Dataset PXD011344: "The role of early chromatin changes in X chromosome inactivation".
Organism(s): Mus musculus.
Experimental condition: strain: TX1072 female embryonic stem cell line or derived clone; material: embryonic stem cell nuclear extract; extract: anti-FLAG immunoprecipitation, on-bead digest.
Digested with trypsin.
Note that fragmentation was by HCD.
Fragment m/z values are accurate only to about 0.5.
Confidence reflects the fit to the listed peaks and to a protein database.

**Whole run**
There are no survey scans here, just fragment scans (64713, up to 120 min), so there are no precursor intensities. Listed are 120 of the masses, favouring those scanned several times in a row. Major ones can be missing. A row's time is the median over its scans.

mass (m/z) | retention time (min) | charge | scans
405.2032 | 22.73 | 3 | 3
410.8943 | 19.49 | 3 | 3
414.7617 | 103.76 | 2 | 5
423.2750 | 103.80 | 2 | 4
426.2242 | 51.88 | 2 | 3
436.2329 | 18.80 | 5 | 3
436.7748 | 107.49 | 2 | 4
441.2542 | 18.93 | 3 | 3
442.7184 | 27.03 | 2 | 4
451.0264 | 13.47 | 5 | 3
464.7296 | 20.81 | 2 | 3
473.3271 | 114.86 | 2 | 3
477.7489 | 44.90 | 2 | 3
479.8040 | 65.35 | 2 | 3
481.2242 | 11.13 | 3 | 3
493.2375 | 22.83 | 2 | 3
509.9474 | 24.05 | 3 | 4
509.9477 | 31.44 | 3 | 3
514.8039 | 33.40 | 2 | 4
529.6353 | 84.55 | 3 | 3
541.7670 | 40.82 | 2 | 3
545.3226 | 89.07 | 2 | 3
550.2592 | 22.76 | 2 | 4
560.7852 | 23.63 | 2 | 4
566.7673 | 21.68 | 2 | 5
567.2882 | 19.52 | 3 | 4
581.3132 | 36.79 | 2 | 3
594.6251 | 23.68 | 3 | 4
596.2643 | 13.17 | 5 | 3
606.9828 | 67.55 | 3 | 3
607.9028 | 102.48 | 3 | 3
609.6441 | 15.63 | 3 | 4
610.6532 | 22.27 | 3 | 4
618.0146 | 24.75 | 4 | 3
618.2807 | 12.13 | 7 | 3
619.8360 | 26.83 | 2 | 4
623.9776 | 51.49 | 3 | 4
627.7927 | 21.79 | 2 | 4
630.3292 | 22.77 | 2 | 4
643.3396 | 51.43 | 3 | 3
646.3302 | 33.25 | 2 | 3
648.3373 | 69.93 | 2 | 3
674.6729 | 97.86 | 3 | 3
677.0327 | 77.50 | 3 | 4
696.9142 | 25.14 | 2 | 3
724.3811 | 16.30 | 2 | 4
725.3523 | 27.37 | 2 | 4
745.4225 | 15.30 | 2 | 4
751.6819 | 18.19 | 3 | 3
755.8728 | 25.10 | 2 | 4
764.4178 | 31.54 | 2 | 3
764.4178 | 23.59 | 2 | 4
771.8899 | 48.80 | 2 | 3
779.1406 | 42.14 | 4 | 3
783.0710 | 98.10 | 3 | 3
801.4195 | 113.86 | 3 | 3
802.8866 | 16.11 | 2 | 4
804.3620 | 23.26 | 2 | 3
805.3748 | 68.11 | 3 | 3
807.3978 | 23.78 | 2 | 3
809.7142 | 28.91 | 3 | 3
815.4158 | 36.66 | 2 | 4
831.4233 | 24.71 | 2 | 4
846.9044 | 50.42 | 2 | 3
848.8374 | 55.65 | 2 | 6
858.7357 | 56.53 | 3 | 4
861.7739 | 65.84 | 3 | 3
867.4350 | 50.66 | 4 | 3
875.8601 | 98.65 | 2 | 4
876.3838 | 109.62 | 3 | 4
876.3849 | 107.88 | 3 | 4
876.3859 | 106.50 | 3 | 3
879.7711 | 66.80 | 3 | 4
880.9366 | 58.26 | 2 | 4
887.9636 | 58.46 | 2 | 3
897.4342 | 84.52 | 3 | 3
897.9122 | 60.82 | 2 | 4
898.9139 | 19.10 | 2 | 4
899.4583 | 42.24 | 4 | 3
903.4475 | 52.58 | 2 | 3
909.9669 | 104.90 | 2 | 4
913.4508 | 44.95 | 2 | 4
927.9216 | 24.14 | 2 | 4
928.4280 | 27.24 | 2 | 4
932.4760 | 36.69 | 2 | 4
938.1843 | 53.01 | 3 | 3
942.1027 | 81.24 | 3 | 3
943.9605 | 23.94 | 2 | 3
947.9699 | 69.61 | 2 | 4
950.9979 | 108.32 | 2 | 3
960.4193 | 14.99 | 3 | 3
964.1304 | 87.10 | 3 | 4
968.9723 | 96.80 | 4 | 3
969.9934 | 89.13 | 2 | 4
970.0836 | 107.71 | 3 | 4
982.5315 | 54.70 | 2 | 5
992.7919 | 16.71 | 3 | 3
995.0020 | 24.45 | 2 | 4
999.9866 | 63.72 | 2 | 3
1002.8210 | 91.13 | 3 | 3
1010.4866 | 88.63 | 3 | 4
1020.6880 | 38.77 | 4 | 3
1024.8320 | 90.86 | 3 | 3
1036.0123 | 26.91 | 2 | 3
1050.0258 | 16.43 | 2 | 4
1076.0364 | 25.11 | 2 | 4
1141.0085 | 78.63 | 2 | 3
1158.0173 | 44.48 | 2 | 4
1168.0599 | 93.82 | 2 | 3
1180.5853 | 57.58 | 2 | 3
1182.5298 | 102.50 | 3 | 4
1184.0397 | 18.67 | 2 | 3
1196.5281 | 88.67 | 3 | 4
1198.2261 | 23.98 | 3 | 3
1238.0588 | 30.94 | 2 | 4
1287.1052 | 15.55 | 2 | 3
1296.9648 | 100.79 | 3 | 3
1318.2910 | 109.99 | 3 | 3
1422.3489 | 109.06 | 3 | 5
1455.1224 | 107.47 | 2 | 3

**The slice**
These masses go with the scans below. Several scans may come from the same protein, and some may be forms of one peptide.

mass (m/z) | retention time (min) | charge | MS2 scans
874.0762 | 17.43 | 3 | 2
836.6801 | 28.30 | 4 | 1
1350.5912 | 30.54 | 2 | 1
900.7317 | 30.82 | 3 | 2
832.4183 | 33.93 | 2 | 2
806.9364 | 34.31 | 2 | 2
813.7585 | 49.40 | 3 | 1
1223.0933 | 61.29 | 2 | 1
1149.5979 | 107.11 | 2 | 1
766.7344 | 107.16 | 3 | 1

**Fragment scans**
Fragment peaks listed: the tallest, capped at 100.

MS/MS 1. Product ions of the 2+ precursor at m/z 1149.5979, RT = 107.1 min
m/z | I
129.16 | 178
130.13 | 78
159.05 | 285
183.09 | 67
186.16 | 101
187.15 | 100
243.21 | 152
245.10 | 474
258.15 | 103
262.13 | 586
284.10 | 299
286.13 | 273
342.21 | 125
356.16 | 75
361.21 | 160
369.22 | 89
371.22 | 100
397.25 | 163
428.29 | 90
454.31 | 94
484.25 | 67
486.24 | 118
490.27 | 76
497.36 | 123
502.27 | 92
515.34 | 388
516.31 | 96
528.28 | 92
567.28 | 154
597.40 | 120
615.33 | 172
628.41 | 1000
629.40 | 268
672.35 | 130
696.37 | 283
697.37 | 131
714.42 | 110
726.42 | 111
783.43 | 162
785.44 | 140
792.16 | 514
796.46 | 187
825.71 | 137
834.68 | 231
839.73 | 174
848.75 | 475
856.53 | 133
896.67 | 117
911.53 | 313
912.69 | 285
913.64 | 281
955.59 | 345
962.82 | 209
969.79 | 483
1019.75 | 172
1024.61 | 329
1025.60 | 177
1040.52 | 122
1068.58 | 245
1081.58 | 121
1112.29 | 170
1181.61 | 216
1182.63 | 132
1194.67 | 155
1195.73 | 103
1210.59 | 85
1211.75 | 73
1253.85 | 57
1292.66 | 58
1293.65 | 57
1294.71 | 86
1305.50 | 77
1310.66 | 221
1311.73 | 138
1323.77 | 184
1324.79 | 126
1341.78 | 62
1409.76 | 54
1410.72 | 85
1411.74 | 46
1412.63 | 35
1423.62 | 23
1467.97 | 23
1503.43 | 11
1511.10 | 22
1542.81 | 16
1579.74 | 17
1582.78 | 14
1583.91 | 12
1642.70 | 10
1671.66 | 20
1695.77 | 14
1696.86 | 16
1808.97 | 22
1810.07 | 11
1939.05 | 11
Ion assignments: 628.41 is b6, 262.13 is y2, 792.16 is b16++, 969.79 is b19++, 848.75 is b17++, 245.10 is y2-NH3, 515.34 is b5, 1024.61 is b10, 911.53 is b9, 159.05 is W immonium, 629.40 is b6 isotope, 796.46 is b8, 1323.77 is b13, 1025.60 is b10 isotope, 1112.29 is b21++, 361.21 is y3, 1194.67 is b12, 1324.79 is b13 isotope, 497.36 is b5-H2O, 1081.58 is b11, 258.15 is b3, 1195.73 is b12 isotope, 516.31 is b5 isotope, 369.22 is b4-NH3, 1410.72 is b14, 490.27 is y4, 183.09 is b2-H2O, 1411.74 is b14 isotope, 1467.97 is b15, 1808.97 is b18, 1582.78 is b16, 1583.91 is b16 isotope, 1810.07 is b18 isotope
Top candidate: LSGKELPADLGLESGDLIEVWG [99%]

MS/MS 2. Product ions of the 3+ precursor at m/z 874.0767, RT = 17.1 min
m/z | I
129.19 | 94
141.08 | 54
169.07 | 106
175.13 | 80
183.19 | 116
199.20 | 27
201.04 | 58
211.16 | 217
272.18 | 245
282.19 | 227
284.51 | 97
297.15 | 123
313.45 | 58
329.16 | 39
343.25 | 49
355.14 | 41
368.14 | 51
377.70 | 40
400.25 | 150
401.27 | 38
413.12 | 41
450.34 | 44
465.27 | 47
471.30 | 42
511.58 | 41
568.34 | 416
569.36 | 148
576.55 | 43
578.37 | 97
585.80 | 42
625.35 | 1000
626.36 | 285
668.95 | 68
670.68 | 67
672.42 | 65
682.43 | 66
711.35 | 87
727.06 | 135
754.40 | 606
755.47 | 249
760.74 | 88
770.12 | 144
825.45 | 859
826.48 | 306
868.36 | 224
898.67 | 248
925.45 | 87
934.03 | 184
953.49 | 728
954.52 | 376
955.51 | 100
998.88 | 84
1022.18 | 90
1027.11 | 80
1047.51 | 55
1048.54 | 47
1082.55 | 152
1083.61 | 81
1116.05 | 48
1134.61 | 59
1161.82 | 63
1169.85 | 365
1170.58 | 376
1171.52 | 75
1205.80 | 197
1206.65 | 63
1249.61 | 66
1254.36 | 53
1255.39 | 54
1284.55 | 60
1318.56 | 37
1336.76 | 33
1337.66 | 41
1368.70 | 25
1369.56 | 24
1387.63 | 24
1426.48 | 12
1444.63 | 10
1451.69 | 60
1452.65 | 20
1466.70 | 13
Ion assignments: 625.35 is y7, 825.45 is y9, 953.49 is y11, 754.40 is y8, 568.34 is y6, 954.52 is y11 isotope, 1169.85 is y24++, 826.48 is y9 isotope, 626.36 is y7 isotope, 755.47 is y8 isotope, 898.67 is b18++, 272.18 is y2, 282.19 is b3, 868.36 is prec-H2O+++, 211.16 is b2, 1205.80 is y25++, 934.03 is b19++, 1082.55 is y12, 400.25 is y4, 569.36 is y6 isotope, 770.12 is b15++, 183.19 is a2, 578.37 is b6, 1022.18 is y21++, 998.88 is b20++, 1083.61 is y12 isotope, 175.13 is y1, 1027.11 is b21++, 668.95 is b13++, 1249.61 is b12, 1451.69 is b14, 1284.55 is y14, 1134.61 is b11, 1047.51 is b10, 1254.36 is y26++, 343.25 is y3, 450.34 is b5, 471.30 is y5, 377.70 is y8++, 401.27 is y4 isotope, 1336.76 is b13, 1452.65 is b14 isotope
Top candidate: LPAPAKPEQDSDSDSEGAAEGPAGAPR [99%]

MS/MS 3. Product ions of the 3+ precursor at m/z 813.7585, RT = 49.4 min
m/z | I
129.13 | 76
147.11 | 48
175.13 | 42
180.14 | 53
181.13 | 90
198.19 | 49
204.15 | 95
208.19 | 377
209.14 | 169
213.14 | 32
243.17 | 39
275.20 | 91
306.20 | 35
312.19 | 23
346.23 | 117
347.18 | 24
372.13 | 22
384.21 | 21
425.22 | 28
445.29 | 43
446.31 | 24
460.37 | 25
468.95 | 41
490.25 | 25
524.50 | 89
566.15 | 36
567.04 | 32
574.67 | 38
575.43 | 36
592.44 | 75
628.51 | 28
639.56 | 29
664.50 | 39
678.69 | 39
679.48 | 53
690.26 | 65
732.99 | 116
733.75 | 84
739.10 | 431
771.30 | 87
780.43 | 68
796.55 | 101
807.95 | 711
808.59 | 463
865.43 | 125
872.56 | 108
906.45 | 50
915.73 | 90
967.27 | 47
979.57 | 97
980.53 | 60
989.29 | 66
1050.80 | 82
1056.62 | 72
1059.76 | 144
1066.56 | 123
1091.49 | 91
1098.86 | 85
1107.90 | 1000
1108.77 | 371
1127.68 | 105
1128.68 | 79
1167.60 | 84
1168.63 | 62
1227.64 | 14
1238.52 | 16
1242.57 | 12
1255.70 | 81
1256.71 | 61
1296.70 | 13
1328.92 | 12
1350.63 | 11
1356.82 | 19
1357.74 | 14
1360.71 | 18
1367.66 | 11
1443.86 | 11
Ion assignments: 1107.90 is y22++, 807.95 is prec-H2O+++, 808.59 is y8, 739.10 is y22+++, 208.19 is b2-H2O, 865.43 is y9, 1066.56 is y11, 346.23 is y4, 872.56 is b8-NH3, 1127.68 is b11-NH3, 979.57 is y10, 204.15 is y2, 275.20 is y3, 915.73 is b18-H2O++, 771.30 is y23+++, 1167.60 is y12, 1255.70 is b12-NH3, 1128.68 is b11-NH3 isotope, 129.13 is y1-H2O, 592.44 is y6, 1056.62 is b10-NH3, 1168.63 is y12 isotope, 1256.71 is b12-NH3 isotope, 980.53 is y10 isotope, 198.19 is a2, 147.11 is y1, 967.27 is y19++, 445.29 is y5, 306.20 is b3-NH3
Top candidate: QPPPSIRLPSAQTSNGTDFVAAGK [99%]

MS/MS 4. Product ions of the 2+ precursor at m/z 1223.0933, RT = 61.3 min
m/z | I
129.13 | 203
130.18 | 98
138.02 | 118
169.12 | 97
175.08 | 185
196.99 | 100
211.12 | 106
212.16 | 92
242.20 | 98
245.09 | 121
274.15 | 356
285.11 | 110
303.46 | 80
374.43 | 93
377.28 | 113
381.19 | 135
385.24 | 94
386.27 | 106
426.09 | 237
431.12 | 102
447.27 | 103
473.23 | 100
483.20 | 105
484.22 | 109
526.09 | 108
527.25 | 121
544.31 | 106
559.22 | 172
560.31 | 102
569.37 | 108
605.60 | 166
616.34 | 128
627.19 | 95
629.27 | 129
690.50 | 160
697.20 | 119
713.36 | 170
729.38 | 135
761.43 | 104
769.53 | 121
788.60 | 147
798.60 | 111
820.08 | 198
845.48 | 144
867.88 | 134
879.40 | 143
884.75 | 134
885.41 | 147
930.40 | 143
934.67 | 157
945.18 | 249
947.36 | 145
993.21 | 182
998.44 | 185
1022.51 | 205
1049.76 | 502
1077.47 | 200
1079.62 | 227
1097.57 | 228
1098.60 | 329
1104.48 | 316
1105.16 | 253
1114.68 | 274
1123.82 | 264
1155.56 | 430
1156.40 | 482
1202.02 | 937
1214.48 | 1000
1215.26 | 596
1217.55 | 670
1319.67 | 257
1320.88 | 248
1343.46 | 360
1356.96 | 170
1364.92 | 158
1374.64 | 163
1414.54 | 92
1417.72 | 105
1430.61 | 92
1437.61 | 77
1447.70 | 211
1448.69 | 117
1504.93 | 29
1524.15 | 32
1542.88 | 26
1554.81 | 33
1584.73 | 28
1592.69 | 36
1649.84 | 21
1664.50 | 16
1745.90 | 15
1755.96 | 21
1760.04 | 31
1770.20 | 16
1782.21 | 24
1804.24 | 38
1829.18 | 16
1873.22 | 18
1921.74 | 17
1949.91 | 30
Ion assignments: 1214.48 is prec-H2O++, 1049.76 is y19++, 1447.70 is y13, 175.08 is y1, 998.44 is b9, 879.40 is y8, 629.27 is y6, 1448.69 is y13 isotope, 386.27 is y3, 473.23 is y4, 1430.61 is y13-NH3, 1760.04 is y16
Top candidate: MSEPLQNVVDHMANHLGVSPNR [90%]

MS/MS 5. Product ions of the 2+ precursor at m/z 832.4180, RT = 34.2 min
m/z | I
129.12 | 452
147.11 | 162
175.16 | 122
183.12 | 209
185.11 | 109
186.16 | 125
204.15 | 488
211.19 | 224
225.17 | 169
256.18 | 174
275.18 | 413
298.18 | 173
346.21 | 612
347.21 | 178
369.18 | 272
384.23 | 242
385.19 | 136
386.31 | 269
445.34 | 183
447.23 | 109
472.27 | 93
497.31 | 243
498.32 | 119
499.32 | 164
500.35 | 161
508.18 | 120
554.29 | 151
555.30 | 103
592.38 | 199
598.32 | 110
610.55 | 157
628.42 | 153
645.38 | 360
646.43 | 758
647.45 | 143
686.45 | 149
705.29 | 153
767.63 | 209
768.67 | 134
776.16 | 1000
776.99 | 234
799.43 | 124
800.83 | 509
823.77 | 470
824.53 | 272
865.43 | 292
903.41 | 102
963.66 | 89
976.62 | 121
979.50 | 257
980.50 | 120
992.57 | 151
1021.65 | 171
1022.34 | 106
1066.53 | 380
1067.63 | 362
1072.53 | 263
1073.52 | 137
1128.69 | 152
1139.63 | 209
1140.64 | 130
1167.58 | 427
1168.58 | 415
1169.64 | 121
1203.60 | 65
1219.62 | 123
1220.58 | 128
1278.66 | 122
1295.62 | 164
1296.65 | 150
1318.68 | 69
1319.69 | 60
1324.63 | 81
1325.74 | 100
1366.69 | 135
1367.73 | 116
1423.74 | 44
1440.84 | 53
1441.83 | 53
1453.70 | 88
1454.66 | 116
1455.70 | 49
Against scan 3, this peptide measures about 775.43 Da lighter. Recurring here: that scan's y3, y4, y5, y6, y9, y10, y11 and y12.
Ion assignments: 776.16 is y16++, 346.21 is y4, 204.15 is y2, 823.77 is prec-H2O++, 129.12 is y1-H2O, 1167.58 is y12, 275.18 is y3, 1066.53 is y11, 865.43 is y9, 369.18 is b4, 1072.53 is b11, 979.50 is y10, 497.31 is b5, 211.19 is b2, 183.12 is a2, 592.38 is y6, 445.34 is y5, 298.18 is b3, 1295.62 is y13, 147.11 is y1, 1296.65 is y13 isotope, 1073.52 is b11 isotope, 1366.69 is y14, 186.16 is y2-H2O, 799.43 is b8, 1219.62 is b12, 980.50 is y10 isotope, 1367.73 is y14 isotope, 598.32 is b6, 1453.70 is y15, 1318.68 is b13, 1319.69 is b13 isotope
Top candidate: LPSAQTSNGTDFVAAGK [99%]

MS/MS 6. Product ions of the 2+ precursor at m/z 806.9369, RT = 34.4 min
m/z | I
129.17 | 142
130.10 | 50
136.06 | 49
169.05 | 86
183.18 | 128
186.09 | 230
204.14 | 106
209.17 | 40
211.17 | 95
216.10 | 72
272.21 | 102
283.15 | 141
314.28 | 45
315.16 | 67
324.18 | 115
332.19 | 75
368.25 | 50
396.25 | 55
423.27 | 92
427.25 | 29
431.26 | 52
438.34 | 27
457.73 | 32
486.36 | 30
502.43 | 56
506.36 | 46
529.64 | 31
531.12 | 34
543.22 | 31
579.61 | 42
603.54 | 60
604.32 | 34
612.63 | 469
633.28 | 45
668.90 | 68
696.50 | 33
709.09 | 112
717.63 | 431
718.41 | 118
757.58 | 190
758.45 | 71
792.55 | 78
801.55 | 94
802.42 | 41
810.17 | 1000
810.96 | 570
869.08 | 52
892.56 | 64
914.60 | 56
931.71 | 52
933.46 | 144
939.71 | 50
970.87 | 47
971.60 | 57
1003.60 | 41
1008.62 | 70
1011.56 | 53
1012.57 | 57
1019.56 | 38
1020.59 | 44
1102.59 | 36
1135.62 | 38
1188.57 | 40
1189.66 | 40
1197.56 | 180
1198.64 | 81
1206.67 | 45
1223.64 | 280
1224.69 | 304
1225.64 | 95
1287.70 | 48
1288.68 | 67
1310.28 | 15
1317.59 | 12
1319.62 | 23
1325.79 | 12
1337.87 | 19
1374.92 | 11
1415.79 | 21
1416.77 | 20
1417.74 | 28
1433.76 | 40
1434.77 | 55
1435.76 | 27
Ion assignments: no ion series assigned
Top candidate: no peptide assigned

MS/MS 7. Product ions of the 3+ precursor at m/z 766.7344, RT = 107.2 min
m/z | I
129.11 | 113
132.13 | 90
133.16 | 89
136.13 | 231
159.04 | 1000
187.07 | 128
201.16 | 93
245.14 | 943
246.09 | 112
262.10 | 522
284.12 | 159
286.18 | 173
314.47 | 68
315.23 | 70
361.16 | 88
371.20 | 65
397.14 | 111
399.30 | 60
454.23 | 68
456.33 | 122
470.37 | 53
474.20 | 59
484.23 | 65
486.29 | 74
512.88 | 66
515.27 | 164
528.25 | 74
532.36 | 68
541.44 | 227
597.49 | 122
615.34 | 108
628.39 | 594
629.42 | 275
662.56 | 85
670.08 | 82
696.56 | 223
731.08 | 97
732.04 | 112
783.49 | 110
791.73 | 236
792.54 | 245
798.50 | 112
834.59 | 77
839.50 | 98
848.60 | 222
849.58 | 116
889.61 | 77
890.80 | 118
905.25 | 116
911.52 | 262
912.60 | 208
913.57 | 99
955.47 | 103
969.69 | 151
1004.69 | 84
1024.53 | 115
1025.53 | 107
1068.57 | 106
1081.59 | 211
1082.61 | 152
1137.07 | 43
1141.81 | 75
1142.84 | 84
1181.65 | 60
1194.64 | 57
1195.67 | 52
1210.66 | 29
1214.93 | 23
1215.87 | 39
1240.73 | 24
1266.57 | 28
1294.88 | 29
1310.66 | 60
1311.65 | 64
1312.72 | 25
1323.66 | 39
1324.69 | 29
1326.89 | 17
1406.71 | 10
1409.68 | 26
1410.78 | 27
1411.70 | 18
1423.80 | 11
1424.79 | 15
Same neutral mass as scan 1, at another charge and at about the same time. The peaks in common include scan 1's b12, b13, b14, b16++, b17++, b19++, y2 and y3.
Ion assignments: 159.04 is W immonium, 245.14 is y2-NH3, 628.39 is b6, 262.10 is y2, 629.42 is b6 isotope, 911.52 is b9, 791.73 is b16++, 541.44 is b11++, 848.60 is b17++, 1081.59 is b11, 515.27 is b5, 1082.61 is b11 isotope, 969.69 is b19++, 456.33 is b9++, 905.25 is b18++, 1024.53 is b10, 839.50 is b17-H2O++, 201.16 is b2, 361.16 is y3, 662.56 is b13++, 532.36 is b11-H2O++, 512.88 is b10++, 1194.64 is b12, 1195.67 is b12 isotope, 1323.66 is b13, 1324.69 is b13 isotope, 1410.78 is b14, 1411.70 is b14 isotope
Top candidate: LSGKELPADLGLESGDLIEVWG [99%]

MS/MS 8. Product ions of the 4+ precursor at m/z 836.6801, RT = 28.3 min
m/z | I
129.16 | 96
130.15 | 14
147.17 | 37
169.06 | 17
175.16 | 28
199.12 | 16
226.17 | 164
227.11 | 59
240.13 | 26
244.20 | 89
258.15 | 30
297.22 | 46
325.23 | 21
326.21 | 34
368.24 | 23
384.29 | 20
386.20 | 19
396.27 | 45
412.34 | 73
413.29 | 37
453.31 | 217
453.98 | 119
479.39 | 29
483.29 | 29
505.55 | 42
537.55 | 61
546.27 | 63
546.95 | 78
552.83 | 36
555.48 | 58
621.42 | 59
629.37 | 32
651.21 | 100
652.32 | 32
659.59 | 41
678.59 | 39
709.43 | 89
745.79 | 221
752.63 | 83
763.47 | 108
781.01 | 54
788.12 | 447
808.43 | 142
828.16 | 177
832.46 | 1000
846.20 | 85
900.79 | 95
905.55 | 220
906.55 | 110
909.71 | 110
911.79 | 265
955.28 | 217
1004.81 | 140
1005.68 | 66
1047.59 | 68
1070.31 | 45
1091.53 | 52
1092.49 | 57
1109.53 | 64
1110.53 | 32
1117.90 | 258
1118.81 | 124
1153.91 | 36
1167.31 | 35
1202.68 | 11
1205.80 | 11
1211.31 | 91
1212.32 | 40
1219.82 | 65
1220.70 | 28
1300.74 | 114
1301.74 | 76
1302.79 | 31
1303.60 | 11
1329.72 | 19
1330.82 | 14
Ion assignments: 911.79 is y19++, 1117.90 is y23++, 745.79 is y23+++, 905.55 is y9, 955.28 is y20++, 453.31 is y9++, 226.17 is y2-H2O, 808.43 is y8, 1004.81 is y21++, 1300.74 is y14, 909.71 is b16++, 906.55 is y9 isotope, 763.47 is y16++ or b6-H2O, 651.21 is y14++, 129.16 is y1-H2O, 900.79 is b16-H2O++ or b16-NH3++, 244.20 is y2, 1301.74 is y14 isotope, 412.34 is y4, 1047.59 is y11, 1219.82 is b23++, 1109.53 is b9, 555.48 is b9++, 1092.49 is b9-NH3, 1091.53 is b9-H2O, 297.22 is y3-H2O, 147.17 is y1, 1110.53 is b9 isotope, 258.15 is b2, 483.29 is y5, 240.13 is b2-H2O, 368.24 is b3-H2O, 386.20 is b3
Top candidate: QEQHEEEKAPEVSPAQPKPGVAAPPEVAPAPK selected as M+1 [90%]

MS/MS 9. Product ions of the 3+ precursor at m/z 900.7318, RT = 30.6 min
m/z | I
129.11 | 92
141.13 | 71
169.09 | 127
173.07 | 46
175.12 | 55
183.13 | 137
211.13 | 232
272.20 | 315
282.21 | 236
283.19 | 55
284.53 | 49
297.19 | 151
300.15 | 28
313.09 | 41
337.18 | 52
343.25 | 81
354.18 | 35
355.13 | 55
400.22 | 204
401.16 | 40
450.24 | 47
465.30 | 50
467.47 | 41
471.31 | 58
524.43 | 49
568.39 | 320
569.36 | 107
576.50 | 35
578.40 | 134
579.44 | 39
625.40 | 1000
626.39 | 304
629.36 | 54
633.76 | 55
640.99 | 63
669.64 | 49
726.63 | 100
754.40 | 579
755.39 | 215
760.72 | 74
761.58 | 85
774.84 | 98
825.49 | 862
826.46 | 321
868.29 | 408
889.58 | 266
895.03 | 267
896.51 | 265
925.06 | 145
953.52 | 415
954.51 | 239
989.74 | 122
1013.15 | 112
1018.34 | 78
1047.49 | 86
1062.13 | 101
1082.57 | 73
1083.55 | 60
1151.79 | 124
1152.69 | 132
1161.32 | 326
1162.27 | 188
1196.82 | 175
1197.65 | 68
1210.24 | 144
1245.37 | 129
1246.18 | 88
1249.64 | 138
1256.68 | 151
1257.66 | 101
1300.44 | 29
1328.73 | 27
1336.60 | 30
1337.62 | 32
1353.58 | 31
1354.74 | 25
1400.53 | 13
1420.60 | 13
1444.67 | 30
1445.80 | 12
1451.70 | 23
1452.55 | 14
Compared with scan 2, the neutral mass is about 79.97 Da heavier. The peaks in common include that scan's y4, y5, y6, y7, y8, y9, y11 and y12. Moved by the same mass, divided by the ion's charge: that scan's y21++ to 1062.13, y24++ to 1210.24.
Ion assignments: 625.40 is y7, 825.49 is y9, 754.40 is y8, 953.52 is y11, 868.29 is prec-H3PO4+++, 1161.32 is y23++ or y24-H3PO4++, 826.46 is y9 isotope, 568.39 is y6, 272.20 is y2, 626.39 is y7 isotope, 895.03 is prec-H2O+++, 889.58 is b18-H3PO4++, 896.51 is y10, 954.51 is y11 isotope, 282.21 is b3, 211.13 is b2, 755.39 is y8 isotope, 400.22 is y4, 1196.82 is y25-H3PO4++, 925.06 is b19-H3PO4++, 1210.24 is y24++, 1249.64 is b12 or y13, 183.13 is a2, 578.40 is b6, 1152.69 is y23-H2O++, 1245.37 is y26-H3PO4++ or y25++, 989.74 is b20-H3PO4++, 569.36 is y6 isotope, 1062.13 is y21++, 726.63 is y15++ or b14++, 774.84 is y16-H2O++ or y23+++, 1047.49 is b10, 343.25 is y3, 1082.57 is y12, 1083.55 is y12 isotope, 471.31 is y5, 175.12 is y1, 633.76 is y14-H3PO4++, 524.43 is b10++, 450.24 is b5, 401.16 is y4 isotope, 579.44 is b6 isotope, 576.50 is y13-H3PO4++, 1337.62 is b13 isotope, 1353.58 is y15-H3PO4, 1336.60 is b13, 1354.74 is y15-H3PO4 isotope
Top candidate: LPAPAKPEQDSDSDS[Phospho]EGAAEGPAGAPR [75%] or LPAPAKPEQDSDS[Phospho]DSEGAAEGPAGAPR [15%]
The peaks do not settle the modification site.

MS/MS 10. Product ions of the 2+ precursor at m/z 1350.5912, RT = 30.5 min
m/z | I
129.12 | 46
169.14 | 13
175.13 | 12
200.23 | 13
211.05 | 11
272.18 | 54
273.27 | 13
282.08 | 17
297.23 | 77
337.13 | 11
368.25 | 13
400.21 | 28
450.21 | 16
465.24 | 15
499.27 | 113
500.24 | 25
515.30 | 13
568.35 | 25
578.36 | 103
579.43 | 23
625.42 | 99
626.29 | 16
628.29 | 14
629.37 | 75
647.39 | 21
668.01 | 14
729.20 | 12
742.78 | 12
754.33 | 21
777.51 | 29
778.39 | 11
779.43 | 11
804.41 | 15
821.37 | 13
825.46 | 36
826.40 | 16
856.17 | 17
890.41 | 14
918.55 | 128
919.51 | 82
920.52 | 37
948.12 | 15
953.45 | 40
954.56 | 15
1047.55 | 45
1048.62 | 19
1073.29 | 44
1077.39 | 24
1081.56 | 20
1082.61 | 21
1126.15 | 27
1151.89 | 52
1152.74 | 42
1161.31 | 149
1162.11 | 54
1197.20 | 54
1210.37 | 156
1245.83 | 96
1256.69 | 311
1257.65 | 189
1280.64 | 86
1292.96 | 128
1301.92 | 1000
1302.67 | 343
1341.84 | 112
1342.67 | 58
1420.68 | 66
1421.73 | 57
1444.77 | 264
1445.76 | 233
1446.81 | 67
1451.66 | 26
Against scan 2, the neutral mass is about 79.96 Da heavier. Recurring here: that scan's y2, y4, y6, y7, y8, y9, y11 and y12. Moved by the same mass, divided by the ion's charge: scan 2's y25++ to 1245.83.
Ion assignments: 1301.92 is prec-H3PO4++, 1210.37 is y24++, 1161.31 is y24-H3PO4++ or y23++, 1341.84 is prec-H2O++, 578.36 is b6, 625.42 is y7, 1245.83 is y25++, 272.18 is y2, 1047.55 is b10, 953.45 is y11, 825.46 is y9, 400.21 is y4, 1126.15 is y22++, 568.35 is y6, 579.43 is b6 isotope, 754.33 is y8, 647.39 is a7, 1082.61 is y12, 1048.62 is b10 isotope, 826.40 is y9 isotope, 626.29 is y7 isotope, 954.56 is y11 isotope, 175.13 is y1
Top candidate: LPAPAKPEQDSDSDS[Phospho]EGAAEGPAGAPR [60%] or LPAPAKPEQDSDS[Phospho]DSEGAAEGPAGAPR [25%] or LPAPAKPEQDS[Phospho]DSDSEGAAEGPAGAPR [10%]
The peaks do not settle the modification site.

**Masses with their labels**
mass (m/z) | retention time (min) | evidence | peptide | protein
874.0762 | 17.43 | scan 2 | LPAPAKPEQDSDSDSEGAAEGPAGAPR | Nfatc2ip
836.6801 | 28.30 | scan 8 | QEQHEEEKAPEVSPAQPKPGVAAPPEVAPAPK selected as M+1 | Prrc2c
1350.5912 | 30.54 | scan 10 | LPAPAKPEQDSDSDS[Phospho]EGAAEGPAGAPR (site uncertain) | Nfatc2ip
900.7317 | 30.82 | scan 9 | LPAPAKPEQDSDSDS[Phospho]EGAAEGPAGAPR (site uncertain) | Nfatc2ip
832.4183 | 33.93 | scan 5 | LPSAQTSNGTDFVAAGK | Prrc2c
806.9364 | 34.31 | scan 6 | not assigned | -
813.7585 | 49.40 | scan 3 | QPPPSIRLPSAQTSNGTDFVAAGK | Prrc2c
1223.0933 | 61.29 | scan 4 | MSEPLQNVVDHMANHLGVSPNR | Nfatc2ip
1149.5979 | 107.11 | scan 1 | LSGKELPADLGLESGDLIEVWG | Nfatc2ip
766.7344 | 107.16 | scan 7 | LSGKELPADLGLESGDLIEVWG | Nfatc2ip

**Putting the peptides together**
- Scans 1, 2, 4, 7, 9 and 10: 3 peptides of NFATC2-interacting protein (Nfatc2ip, O09130). These scans cover residues 69-95, 275-296 and 391-412 of its 412 residues.
- Scans 3, 5 and 8: 3 peptides of Protein PRRC2C (Prrc2c, Q3TLH4). These scans cover residues 90-121 and 1905-1928 of its 2846 residues.